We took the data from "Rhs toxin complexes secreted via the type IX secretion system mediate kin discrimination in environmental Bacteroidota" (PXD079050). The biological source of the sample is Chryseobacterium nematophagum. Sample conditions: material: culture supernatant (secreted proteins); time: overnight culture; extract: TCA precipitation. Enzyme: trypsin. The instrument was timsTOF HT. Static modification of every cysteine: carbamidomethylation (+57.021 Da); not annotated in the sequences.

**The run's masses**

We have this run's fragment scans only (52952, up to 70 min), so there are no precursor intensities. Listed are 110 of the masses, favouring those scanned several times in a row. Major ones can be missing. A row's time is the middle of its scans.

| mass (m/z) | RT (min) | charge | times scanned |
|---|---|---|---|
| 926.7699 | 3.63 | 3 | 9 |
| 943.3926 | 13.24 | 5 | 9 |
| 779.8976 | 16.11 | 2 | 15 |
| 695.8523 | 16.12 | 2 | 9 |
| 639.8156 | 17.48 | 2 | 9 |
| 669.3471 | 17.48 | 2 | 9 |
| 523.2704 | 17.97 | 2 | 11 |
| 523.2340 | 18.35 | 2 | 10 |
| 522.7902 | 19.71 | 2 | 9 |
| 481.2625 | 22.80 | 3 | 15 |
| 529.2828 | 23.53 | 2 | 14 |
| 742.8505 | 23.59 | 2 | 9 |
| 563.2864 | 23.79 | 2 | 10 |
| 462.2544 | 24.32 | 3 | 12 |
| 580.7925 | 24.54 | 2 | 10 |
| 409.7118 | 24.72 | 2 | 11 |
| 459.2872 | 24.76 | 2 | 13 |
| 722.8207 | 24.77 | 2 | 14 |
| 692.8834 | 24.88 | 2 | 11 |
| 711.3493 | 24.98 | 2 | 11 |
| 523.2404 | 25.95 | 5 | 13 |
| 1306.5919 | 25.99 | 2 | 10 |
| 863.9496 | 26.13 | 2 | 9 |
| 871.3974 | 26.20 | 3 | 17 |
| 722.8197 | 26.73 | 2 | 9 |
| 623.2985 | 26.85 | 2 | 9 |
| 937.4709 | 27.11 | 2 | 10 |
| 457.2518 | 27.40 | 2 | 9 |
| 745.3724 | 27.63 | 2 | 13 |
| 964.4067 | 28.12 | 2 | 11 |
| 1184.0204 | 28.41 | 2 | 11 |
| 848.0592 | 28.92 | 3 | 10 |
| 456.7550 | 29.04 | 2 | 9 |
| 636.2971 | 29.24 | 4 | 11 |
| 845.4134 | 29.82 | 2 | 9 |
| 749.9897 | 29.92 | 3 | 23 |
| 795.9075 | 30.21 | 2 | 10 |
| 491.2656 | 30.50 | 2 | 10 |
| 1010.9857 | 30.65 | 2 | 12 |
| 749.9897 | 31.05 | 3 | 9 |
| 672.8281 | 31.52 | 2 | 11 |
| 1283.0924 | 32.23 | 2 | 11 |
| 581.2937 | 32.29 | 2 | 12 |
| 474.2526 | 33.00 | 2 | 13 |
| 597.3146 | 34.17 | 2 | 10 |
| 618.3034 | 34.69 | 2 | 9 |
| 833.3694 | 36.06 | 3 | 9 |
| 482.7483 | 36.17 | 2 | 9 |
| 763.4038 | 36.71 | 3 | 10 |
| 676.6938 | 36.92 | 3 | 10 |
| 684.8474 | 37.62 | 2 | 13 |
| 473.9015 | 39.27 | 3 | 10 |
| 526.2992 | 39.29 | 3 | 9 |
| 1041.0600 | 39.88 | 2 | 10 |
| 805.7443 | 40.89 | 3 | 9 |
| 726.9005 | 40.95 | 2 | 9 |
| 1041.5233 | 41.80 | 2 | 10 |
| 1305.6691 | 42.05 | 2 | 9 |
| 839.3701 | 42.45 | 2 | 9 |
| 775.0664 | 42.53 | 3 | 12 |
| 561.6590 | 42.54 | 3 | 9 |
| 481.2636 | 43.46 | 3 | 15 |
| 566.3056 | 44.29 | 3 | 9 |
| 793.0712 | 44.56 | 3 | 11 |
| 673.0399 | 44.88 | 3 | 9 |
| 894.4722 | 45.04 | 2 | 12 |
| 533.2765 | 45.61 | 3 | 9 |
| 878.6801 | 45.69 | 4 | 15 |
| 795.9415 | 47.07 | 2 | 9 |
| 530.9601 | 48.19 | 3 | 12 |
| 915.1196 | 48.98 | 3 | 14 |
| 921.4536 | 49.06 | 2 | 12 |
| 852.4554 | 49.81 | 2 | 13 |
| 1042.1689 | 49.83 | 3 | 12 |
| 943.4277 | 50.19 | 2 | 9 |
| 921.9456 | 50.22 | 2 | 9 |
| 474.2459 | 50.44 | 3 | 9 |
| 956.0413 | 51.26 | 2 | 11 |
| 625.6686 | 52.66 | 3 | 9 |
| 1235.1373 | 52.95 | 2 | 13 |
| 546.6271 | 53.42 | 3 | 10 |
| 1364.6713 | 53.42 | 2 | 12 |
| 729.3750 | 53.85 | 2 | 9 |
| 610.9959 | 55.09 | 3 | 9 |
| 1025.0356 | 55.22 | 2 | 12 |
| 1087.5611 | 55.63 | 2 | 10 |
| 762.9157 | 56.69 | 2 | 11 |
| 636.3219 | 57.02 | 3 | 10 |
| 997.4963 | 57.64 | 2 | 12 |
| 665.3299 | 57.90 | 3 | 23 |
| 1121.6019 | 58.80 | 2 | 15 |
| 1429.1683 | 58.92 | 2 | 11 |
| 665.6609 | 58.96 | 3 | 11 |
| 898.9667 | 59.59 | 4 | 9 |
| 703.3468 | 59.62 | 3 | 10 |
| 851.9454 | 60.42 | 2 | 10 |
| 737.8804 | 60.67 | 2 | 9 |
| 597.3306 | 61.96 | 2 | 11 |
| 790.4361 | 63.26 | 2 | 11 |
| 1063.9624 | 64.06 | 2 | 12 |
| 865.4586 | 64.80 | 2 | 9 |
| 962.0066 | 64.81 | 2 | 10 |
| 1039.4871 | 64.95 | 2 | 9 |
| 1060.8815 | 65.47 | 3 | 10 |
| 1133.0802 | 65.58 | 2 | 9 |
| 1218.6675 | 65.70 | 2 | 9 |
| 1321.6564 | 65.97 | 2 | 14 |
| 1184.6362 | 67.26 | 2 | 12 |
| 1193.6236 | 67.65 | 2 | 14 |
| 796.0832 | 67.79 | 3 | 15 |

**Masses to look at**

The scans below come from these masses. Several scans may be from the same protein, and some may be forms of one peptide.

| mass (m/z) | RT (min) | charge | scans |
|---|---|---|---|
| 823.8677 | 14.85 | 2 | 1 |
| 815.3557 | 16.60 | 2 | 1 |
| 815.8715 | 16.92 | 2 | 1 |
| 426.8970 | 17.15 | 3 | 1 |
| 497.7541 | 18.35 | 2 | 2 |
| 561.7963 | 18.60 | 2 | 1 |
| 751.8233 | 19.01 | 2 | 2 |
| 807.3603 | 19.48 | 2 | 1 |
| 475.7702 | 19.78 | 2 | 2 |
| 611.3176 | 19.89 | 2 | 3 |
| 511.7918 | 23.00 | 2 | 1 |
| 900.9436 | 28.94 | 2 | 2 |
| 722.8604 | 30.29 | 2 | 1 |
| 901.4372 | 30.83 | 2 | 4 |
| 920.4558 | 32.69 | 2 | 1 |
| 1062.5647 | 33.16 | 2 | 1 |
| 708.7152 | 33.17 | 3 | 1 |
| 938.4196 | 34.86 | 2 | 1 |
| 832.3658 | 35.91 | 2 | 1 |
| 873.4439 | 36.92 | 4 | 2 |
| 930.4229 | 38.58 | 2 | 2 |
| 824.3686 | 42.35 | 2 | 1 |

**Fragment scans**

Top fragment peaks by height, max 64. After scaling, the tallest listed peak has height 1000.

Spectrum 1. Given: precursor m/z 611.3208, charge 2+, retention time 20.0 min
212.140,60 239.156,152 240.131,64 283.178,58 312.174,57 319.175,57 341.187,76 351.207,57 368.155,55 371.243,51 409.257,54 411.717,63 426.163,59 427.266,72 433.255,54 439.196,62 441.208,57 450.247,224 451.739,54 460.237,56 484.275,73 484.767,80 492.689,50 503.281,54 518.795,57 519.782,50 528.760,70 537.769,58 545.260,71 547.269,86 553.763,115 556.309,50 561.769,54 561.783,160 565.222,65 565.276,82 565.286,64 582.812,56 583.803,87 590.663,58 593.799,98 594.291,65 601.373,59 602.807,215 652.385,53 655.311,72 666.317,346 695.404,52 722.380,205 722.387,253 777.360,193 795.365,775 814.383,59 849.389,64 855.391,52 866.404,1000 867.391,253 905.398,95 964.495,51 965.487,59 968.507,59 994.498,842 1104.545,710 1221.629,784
Rank 1: VQKAETDFAGR - secure, 99%
What each peak is: y8 (866.40), y9 (994.50), precursor (1221.63), y7 (795.37), y10-H2O (1104.55), y6 (666.32), y4 (450.25), precursor-NH3²⁺ (602.81), y7-H2O (777.36), y10²⁺ (561.78), y5-H2O (547.27), y5 (565.28), b4 (427.27), b8²⁺ (460.24), b4-H2O (409.26), b5 (556.31)

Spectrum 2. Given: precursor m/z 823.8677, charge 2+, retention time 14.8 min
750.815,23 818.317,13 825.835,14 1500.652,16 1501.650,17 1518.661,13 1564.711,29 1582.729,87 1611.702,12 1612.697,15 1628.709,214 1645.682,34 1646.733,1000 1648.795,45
Rank 1: QGGGSGGGNQNPADM[Oxidation]RK - uncertain, 60%
What each peak is: precursor (1646.73), b16²⁺ (750.82), y16-NH3 (1501.65), b16 (1500.65), y16 (1518.66)

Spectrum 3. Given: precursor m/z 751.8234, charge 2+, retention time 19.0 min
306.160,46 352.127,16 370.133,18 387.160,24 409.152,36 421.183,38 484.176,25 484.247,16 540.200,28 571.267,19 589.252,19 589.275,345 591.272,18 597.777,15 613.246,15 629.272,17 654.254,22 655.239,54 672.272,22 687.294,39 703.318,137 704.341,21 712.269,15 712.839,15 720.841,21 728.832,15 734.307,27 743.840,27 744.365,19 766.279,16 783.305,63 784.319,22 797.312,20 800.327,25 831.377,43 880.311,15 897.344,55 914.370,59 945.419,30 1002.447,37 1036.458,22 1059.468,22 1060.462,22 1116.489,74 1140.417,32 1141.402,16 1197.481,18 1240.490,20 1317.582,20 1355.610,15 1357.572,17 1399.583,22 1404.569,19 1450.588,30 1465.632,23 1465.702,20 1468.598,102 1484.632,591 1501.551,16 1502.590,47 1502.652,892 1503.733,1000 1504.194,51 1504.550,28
Rank 1: QGGGSGGGNQNPADMR - secure, 99%
What each peak is: y5 (589.28), y6 (703.32), y11 (1116.49), b10-NH3 (783.31), b11 (914.37), b11-NH3 (897.34), b9-NH3 (655.24), y2 (306.16), y7 (831.38), y3 (421.18), y9 (1002.45), y8 (945.42), b7-NH3 (484.18), b10 (800.33), b5 (387.16), b9 (672.27), b9-H2O (654.25), y10 (1059.47), y14 (1317.58), y5-H2O (571.27), b5-NH3 (370.13), b14 (1197.48), y15-NH3 (1357.57)

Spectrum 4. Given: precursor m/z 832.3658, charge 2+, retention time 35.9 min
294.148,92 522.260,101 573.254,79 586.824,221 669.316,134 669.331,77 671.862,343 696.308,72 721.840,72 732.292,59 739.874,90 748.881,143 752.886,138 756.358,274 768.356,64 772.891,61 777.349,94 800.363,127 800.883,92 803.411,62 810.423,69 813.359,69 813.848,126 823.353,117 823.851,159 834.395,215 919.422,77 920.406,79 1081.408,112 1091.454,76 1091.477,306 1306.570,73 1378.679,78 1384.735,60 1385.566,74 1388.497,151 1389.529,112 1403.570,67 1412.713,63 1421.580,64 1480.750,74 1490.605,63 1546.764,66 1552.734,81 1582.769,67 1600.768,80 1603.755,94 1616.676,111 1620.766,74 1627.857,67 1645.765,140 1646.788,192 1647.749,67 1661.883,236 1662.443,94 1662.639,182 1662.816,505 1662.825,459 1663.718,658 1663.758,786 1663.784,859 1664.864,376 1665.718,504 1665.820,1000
Rank 1: IEDSQGDYSFDLM[Oxidation]K - probable, 90%
What each peak is: precursor (1663.72), y9 (1091.48), y6 (756.36), precursor-NH3²⁺ (823.85), precursor-CH4SO²⁺ (800.36), precursor-H2O²⁺ (823.35), y4 (522.26), y2 (294.15), b5 (573.25), y5 (669.33), y7 (919.42), y11 (1306.57), y12-H2O (1403.57), y12 (1421.58)

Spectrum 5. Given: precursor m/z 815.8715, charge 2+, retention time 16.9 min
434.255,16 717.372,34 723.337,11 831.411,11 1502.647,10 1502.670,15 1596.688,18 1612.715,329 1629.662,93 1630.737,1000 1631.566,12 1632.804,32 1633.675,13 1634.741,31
Compared with scan 3, the neutral mass is about 128.10 Da heavier. Shifted by that mass: scan 3's y2 to 434.26 (y3 here), y5 to 717.37 (y6 here), y6 to 831.41 (y7 here).
Rank 1: QGGGSGGGNQNPADMRK - probable, 90%
What each peak is: precursor (1630.74), y6 (717.37), y3 (434.26), y16 (1502.67), y15²⁺ (723.34), y7 (831.41)

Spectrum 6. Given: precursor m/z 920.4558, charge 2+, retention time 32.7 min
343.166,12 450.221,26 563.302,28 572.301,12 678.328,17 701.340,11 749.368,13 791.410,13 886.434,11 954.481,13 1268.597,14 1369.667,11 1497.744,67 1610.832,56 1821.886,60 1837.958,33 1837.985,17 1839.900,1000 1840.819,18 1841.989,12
Rank 1: NDIKTENAYLDISSEK - secure, 99%
What each peak is: precursor (1839.90), y13 (1497.74), y14 (1610.83), y5 (563.30), y4 (450.22), y6 (678.33), y11 (1268.60), y8 (954.48), y13²⁺ (749.37), y7 (791.41), b3 (343.17), b5 (572.30), b6 (701.34), y12 (1369.67), b8 (886.43)

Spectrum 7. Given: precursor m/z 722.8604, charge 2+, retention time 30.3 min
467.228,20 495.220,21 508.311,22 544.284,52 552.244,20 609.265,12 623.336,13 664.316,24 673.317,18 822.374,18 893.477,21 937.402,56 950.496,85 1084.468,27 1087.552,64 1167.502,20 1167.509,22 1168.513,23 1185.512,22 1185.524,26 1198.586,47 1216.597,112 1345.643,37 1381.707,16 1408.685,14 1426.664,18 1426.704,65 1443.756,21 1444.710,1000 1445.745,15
Rank 1: VEEHGGNVDFTLK - secure, 99%
What each peak is: precursor (1444.71), y11 (1216.60), y9 (950.50), y10 (1087.55), b9 (937.40), y10²⁺ (544.28), y11-H2O (1198.59), y12 (1345.64), b10 (1084.47), y12-H2O²⁺ (664.32), b11-H2O M+1 (1168.51), y4 (508.31), b11-H2O (1167.51), b11 (1185.51), b4 (495.22), y8 (893.48), a4 (467.23), b5 (552.24), b8 (822.37), y12²⁺ (673.32), y5 (623.34), b6 (609.27)

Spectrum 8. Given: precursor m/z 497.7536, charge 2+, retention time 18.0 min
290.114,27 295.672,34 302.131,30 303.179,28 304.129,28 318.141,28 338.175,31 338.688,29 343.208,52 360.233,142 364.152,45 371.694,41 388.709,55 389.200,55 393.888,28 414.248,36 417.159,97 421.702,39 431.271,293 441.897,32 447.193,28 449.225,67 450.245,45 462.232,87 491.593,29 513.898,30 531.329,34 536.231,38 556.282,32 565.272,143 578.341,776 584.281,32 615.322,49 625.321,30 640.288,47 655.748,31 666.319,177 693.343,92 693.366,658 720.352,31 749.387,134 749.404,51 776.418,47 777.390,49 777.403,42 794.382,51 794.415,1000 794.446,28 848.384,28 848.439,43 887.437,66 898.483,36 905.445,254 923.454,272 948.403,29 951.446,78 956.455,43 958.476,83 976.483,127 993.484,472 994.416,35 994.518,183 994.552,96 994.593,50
Rank 1: AETDFAGRK - secure, 99%
What each peak is: y7 (794.42), y5 (578.34), y6 (693.37), y4 (431.27), y8 (923.45), y8-H2O (905.45), y3 (360.23), b4 (417.16), y8²⁺ (462.23), y7-NH3²⁺ (389.20), y7-H2O²⁺ (388.71), y3-NH3 (343.21), y7-NH3 (777.39), int. TDF (364.15), y4-NH3 (414.25), b3 (302.13), b8 (848.38)

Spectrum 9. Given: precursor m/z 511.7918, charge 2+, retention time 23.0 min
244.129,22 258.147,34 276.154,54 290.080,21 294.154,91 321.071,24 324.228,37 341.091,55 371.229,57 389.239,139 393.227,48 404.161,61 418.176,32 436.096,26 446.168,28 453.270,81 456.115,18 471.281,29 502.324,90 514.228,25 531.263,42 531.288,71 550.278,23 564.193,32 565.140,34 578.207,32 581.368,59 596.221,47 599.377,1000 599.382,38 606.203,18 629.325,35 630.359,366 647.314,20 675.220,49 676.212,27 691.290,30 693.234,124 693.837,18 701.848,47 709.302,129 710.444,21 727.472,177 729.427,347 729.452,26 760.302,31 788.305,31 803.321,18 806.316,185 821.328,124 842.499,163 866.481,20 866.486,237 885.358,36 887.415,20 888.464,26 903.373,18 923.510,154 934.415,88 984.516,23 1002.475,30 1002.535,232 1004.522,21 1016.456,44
Rank 1: VGHVVNLER - secure, 99%
What each peak is: y5 (630.36), y6 (729.43), y7 (866.49), y8 (923.51), b3 (294.15), y4 (531.29), b4 (393.23)
Apparently also in the isolation window: LKECCDKPLLEK [z=3] - y2 (276.15), b3 (371.23), y3 (389.24), y4 (502.32), b4 (531.26), y5 (599.38), b5 (691.29), y6 (727.47), b6 (806.32), y7 (842.50), b7 (934.42), y8 (1002.54)

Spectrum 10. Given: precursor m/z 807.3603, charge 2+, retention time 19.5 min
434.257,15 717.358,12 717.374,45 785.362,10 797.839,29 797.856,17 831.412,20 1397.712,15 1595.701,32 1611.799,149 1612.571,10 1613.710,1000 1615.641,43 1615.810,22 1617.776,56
Compared with scan 5, the neutral mass is about 17.02 Da lighter. Shared peaks include that scan's y3, y6 and y7.
Rank 1: [Gln->pyro-Glu]-QGGGSGGGNQNPADMRK - uncertain, 60%
What each peak is: precursor (1613.71), y6 (717.37), y7 (831.41), y3 (434.26)

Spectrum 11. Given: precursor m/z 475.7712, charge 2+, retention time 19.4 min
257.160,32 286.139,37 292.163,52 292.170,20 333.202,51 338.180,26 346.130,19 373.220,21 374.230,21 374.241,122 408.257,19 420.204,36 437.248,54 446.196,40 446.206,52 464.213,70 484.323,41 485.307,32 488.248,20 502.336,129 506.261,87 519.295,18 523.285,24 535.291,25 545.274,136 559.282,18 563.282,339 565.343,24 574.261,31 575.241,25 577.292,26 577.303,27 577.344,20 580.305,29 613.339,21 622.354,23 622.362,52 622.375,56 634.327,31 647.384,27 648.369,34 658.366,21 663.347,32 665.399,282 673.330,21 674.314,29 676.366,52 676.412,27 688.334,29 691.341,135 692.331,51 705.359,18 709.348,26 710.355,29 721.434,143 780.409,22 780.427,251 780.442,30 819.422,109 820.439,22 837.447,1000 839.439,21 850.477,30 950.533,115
Rank 1: IGDYKVQK - secure, 99%
What each peak is: y7 (837.45), y5 (665.40), y6 (780.43), y4 (502.34), y3 (374.24), precursor (950.53), int. DYKV (506.26), int. GDYK (464.21), b6 (676.37), int. YK (292.16), y5²⁺ (333.20), y4-H2O (484.32), b3 (286.14), y5-NH3 (648.37), y2-H2O (257.16), y4-NH3 (485.31), b5 (577.30), b6-H2O (658.37), int. YKVQ (519.30), b5-H2O (559.28)

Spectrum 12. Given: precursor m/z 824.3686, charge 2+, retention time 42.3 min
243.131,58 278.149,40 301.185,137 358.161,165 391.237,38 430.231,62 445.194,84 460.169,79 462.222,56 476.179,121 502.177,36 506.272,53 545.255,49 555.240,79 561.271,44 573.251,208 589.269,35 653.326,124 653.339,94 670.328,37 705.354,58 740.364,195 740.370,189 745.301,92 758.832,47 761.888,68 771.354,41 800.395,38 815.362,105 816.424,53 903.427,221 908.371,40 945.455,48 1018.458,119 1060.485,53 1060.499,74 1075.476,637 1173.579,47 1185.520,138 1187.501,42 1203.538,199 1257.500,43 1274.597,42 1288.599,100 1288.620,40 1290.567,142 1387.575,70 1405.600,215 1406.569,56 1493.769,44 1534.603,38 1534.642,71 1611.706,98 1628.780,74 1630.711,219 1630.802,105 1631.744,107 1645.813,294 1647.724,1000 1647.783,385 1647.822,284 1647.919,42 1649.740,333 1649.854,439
Against scan 4, the neutral mass is about 15.99 Da lighter. The peaks in common include that scan's b5. Moved by the same mass: that scan's y2 to 278.15, y4 to 506.27, y5 to 653.34, y6 to 740.36, y7 to 903.43.
Rank 1: IEDSQGDYSFDLMK - secure, 99%
What each peak is: precursor (1647.72), y9 (1075.48), y7 (903.43), y12 (1405.60), b5 (573.25), y10 (1203.54), y6 (740.36), b3 (358.16), y11 (1290.57), y10-H2O (1185.52), y8 (1018.46), precursor-H2O²⁺ (815.36), y5 (653.34), b7 (745.30), b4 (445.19), int. EDSQ (460.17), b5-H2O (555.24), y13 (1534.64), y12-H2O (1387.58), b2 (243.13), y4 (506.27), a5 (545.26), b11 (1257.50), y2 (278.15), b8 (908.37), y3 (391.24)

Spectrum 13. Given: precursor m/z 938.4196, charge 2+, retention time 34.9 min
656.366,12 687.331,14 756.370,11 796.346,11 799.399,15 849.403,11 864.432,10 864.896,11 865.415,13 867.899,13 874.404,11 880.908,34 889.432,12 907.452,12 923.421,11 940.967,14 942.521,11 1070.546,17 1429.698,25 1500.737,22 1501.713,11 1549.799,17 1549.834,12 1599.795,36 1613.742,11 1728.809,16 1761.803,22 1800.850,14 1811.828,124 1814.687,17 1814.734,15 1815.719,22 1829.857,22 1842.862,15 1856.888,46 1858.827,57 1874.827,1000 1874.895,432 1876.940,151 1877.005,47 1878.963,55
Rank 1: DM[Oxidation]YSYEEERPLNWK - uncertain, 60%
What each peak is: y13²⁺ (880.91), y12 (1613.74), y7 (942.52)

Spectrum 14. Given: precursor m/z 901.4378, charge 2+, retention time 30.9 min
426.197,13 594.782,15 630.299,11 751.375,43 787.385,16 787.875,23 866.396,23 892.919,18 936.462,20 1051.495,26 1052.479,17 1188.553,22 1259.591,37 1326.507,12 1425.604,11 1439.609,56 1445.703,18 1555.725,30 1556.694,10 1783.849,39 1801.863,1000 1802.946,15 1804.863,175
Rank 1: IDQSVAHN[Deamidated]GCCLTVVK - probable, 90%
What each peak is: precursor (1801.86), b13-H2O (1439.61), b7 (751.38), y11 (1259.59), y14-H2O (1555.73), y9 (1051.50), b8 (866.40), y10 (1188.55), y8 (936.46), y13 (1445.70), precursor-NH3²⁺ (892.92), y14²⁺ (787.39), y10²⁺ (594.78), b4-H2O (426.20), y11²⁺ (630.30), b14 (1556.69)

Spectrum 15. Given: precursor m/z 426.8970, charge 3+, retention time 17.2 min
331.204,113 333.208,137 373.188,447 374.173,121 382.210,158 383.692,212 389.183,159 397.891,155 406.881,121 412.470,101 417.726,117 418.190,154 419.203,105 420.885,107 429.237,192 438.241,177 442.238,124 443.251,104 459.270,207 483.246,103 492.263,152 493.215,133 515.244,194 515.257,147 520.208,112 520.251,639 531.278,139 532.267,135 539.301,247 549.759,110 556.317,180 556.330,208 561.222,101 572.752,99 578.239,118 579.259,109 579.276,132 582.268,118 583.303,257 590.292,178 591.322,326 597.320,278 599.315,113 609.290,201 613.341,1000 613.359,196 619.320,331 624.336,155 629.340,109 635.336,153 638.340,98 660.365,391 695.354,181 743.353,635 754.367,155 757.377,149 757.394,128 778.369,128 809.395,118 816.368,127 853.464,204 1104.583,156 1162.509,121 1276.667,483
Rank 1: RTDFVKQQEK - probable, 95%
What each peak is: b4 (520.25), b3 (373.19), y5 (660.37), b5 (619.32), a5 (591.32), y4-NH3 (515.24), b7-H2O²⁺ (429.24), b7²⁺ (438.24), y9-H2O (1104.58), y4 (532.27)

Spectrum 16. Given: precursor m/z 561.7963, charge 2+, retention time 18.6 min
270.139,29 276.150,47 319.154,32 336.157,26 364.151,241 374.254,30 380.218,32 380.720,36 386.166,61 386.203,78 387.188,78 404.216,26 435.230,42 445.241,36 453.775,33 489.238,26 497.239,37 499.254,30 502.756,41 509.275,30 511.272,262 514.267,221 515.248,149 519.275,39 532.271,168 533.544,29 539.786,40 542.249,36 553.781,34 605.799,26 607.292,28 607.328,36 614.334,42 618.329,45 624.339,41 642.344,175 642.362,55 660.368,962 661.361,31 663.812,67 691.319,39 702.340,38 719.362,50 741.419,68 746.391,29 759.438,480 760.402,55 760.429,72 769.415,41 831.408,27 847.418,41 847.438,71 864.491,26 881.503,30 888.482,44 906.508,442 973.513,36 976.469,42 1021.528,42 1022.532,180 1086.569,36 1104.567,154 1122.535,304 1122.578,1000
Against scan 15, the neutral mass is about 156.09 Da lighter. Recurring here: that scan's y4 and y5. Shifted by that mass: that scan's b4 to 364.15 (b3 here).
Rank 1: TDFVKQQEK - secure, 99%
What each peak is: precursor (1122.58), y5 (660.37), y6 (759.44), y7 (906.51), y8²⁺ (511.27), b3 (364.15), y4-H2O (514.27), y4 (532.27), y4-NH3 (515.25), y3-H2O (386.20), y3-NH3 (387.19), b7 (847.44), y6-H2O (741.42), int. QQE (386.17), y5-H2O (642.36), b6 (719.36), y7-H2O (888.48), b8 (976.47), y8 (1021.53), y8-NH3²⁺ (502.76), b6-NH3 (702.34), y7-NH3²⁺ (445.24), y6²⁺ (380.22), a3 (336.16), y3 (404.22)

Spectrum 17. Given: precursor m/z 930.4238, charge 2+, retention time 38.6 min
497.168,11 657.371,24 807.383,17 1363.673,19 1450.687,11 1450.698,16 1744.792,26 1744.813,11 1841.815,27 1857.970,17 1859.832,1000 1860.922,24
Rank 1: DMYSYEEERPLNWK - probable, 90%
What each peak is: precursor (1859.83), y13 (1744.79), y5 (657.37), y10 (1363.67), y12²⁺ (807.38), y11 (1450.70), b4 (497.17)

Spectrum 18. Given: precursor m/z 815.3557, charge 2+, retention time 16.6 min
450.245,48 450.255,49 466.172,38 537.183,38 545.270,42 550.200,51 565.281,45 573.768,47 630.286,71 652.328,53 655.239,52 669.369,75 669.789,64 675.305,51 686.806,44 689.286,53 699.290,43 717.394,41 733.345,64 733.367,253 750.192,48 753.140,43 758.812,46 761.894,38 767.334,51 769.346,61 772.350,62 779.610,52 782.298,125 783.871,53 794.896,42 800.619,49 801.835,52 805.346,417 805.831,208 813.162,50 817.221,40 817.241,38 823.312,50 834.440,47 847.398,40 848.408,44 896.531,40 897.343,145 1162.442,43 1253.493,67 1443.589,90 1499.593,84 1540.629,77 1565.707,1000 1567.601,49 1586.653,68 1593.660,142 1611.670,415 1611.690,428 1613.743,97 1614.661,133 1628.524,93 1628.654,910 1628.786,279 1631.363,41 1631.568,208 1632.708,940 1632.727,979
Rank 1: [Gln->pyro-Glu]-QGGGSGGGNQNPADM[Oxidation]RK - probable, 90%
What each peak is: y6 (733.37), b11 (897.34), y6-CH4SO (669.37), b9 (655.24), y3 (450.25), y10²⁺ (573.77), y4 (565.28), b14-H2O (1162.44), y9²⁺ (545.27), y7 (847.40), b7-H2O (466.17)

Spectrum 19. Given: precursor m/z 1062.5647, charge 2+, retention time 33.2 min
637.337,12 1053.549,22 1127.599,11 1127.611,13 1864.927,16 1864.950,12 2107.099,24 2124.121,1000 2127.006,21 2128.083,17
Rank 1: FVYQVTMKPEVANKNDIK - uncertain, 60%
What each peak is: precursor (2124.12), precursor-H2O²⁺ (1053.55), b16 (1864.93), y10 (1127.61), b5 (637.34)

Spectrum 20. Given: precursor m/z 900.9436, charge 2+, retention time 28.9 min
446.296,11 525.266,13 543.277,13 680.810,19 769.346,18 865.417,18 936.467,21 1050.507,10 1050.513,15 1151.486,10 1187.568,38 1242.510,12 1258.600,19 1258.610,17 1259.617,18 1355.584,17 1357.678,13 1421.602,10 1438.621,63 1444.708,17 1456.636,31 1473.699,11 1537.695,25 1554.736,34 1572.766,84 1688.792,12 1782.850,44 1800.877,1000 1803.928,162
Relative to scan 14, the neutral mass is about 0.99 Da lighter. Recurring here: that scan's y8. Moved by the same mass: scan 14's b8 to 865.42, y9 to 1050.51, y10 to 1187.57, y11 to 1258.60, y13 to 1444.71.
Rank 1: IDQSVAHNGCCLTVVK - secure, 99%
What each peak is: precursor (1800.88), y14 (1572.77), b13-H2O (1438.62), y10 (1187.57), b13 (1456.64), b14-H2O (1537.70), y8 (936.47), y11 (1258.60), b14-H2O²⁺ (769.35), b8 (865.42), b12 (1355.58), y13 (1444.71), b5-H2O (525.27), b5 (543.28), y12 (1357.68), b11 (1242.51), y4 (446.30), y9 (1050.51)

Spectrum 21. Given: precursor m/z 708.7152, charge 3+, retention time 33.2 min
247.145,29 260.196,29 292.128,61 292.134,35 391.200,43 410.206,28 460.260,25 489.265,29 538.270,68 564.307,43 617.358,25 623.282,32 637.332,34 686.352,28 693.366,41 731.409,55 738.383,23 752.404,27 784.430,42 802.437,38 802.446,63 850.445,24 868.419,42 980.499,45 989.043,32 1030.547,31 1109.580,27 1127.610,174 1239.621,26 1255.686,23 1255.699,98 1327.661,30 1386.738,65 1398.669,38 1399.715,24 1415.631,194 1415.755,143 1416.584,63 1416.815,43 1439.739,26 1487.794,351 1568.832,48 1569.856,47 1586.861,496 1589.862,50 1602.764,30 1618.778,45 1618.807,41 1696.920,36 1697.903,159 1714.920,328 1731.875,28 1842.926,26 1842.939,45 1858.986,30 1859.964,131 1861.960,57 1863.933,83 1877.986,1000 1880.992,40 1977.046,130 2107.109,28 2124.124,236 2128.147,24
Rank 1: FVYQVTMKPEVANKNDIK - secure, 99%
What each peak is: y16 (1877.99), y14 (1586.86), y13 (1487.79), y15 (1714.92), precursor (2124.12), y10 (1127.61), y15-NH3 (1697.90), y16-H2O (1859.96), y17 (1977.05), y11 (1255.70), b4 (538.27), y12 (1386.74), y7 (802.45), int. YQ (292.13), y6 (731.41), y14-H2O (1568.83), y14-NH3 (1569.86), b8-NH3 (980.50), int. VYQ (391.20), y10²⁺ (564.31), y7-H2O (784.43), b14-NH3 (1618.81), y15-H2O (1696.92), b5 (637.33), y17²⁺ (989.04), y9 (1030.55), b2 (247.15), y2 (260.20), y4 (489.27), b15-H2O (1731.88), b3 (410.21), y10-H2O (1109.58), int. VTMK (460.26), y5 (617.36), b6 (738.38)

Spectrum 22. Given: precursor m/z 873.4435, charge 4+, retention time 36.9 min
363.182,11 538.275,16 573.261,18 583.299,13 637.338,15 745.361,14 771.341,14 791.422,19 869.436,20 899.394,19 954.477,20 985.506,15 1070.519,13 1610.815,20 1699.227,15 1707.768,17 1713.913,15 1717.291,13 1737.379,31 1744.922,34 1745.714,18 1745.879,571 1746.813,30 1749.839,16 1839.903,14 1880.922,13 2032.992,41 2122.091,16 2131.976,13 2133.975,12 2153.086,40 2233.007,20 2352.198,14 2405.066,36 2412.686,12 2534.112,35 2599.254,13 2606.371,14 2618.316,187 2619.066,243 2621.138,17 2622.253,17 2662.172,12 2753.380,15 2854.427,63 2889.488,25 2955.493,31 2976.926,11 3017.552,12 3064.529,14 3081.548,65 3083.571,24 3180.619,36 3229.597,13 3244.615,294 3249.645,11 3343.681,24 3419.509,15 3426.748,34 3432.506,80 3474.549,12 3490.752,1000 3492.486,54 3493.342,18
Compared with scan 21, this peptide measures about 1366.62 Da heavier. Shared peaks include that scan's b4 and b5. Moved by the same mass: scan 21's y12 to 2753.38 (y24 here), y13 to 2854.43 (y25 here), y15 to 3081.55 (y27 here), y16 to 3244.62 (y28 here), y17 to 3343.68 (y29 here).
Rank 1: FVYQVTM[Oxidation]KPEVANKNDIKTENAYLDISSEK - secure, 99%
What each peak is: precursor (3490.75), precursor²⁺ (1745.88), y28 (3244.62), y27 (3081.55), y25 (2854.43), y19 (2153.09), y28-CH4SO (3180.62), y26-CH4SO (2889.49), y29 (3343.68), y14 (1610.82), y23³⁺ (869.44), y8 (954.48), y7 (791.42), b18 (2122.09), b4 (538.28), y24 (2753.38), b5 (637.34), b20 (2352.20), y23 (2606.37), y16 (1839.90), y27-NH3 (3064.53), b16 (1880.92), y27-CH4SO (3017.55), y3 (363.18)

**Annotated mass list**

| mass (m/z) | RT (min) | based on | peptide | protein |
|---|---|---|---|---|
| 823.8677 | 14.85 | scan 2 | QGGGSGGGNQNPADM[Oxidation]RK (uncertain) | GLPGLI family protein (A0A3M7LFR4), if the peptide is right |
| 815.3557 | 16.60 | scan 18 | [Gln->pyro-Glu]-QGGGSGGGNQNPADM[Oxidation]RK | GLPGLI family protein (A0A3M7LFR4) |
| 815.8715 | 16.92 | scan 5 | QGGGSGGGNQNPADMRK | GLPGLI family protein (A0A3M7LFR4) |
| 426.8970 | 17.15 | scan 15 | RTDFVKQQEK | GLPGLI family protein (A0A3M7LFR4) |
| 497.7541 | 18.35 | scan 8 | AETDFAGRK | GLPGLI family protein (A0A3M7LFR4) |
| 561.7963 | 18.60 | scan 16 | TDFVKQQEK | GLPGLI family protein (A0A3M7LFR4) |
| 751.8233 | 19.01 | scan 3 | QGGGSGGGNQNPADMR | GLPGLI family protein (A0A3M7LFR4) |
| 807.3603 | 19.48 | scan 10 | [Gln->pyro-Glu]-QGGGSGGGNQNPADMRK (uncertain) | GLPGLI family protein (A0A3M7LFR4), if the peptide is right |
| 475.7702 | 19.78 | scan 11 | IGDYKVQK | GLPGLI family protein (A0A3M7LFR4) |
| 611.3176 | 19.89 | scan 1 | VQKAETDFAGR | GLPGLI family protein (A0A3M7LFR4) |
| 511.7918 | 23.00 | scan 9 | VGHVVNLER | Riboflavin synthase (A0A3M7L860) |
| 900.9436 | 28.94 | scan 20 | IDQSVAHNGCCLTVVK | Riboflavin synthase (A0A3M7L860) |
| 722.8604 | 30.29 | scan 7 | VEEHGGNVDFTLK | Riboflavin synthase (A0A3M7L860) |
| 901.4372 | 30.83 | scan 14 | IDQSVAHN[Deamidated]GCCLTVVK | Riboflavin synthase (A0A3M7L860) |
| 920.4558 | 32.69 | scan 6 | NDIKTENAYLDISSEK | GLPGLI family protein (A0A3M7LFR4) |
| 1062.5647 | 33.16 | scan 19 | FVYQVTMKPEVANKNDIK (uncertain) | GLPGLI family protein (A0A3M7LFR4), if the peptide is right |
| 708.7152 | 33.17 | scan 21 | FVYQVTMKPEVANKNDIK | GLPGLI family protein (A0A3M7LFR4) |
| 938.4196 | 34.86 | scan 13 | DM[Oxidation]YSYEEERPLNWK (uncertain) | GLPGLI family protein (A0A3M7LFR4), if the peptide is right |
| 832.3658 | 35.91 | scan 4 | IEDSQGDYSFDLM[Oxidation]K | GLPGLI family protein (A0A3M7LFR4) |
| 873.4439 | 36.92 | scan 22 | FVYQVTM[Oxidation]KPEVANKNDIKTENAYLDISSEK | GLPGLI family protein (A0A3M7LFR4) |
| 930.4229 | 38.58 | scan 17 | DMYSYEEERPLNWK | GLPGLI family protein (A0A3M7LFR4) |
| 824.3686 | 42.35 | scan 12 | IEDSQGDYSFDLMK | GLPGLI family protein (A0A3M7LFR4) |

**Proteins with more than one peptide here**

- Scans 1, 3, 4, 5, 6, 8, 11, 12, 15, 16, 17, 18, 21 and 22: 12 peptides of GLPGLI family protein (D1632_02695, A0A3M7LFR4). These scans cover residues 23-52, 113-126, 134-150, 178-191, 212-221 and 252-268 of its 288 residues. Scans 2, 10, 13 and 19 may belong here too.
- Scans 7, 9, 14 and 20: 3 peptides of Riboflavin synthase (D1632_17795, A0A3M7L860). These scans cover residues 15-27, 36-51 and 76-84 of its 198 residues.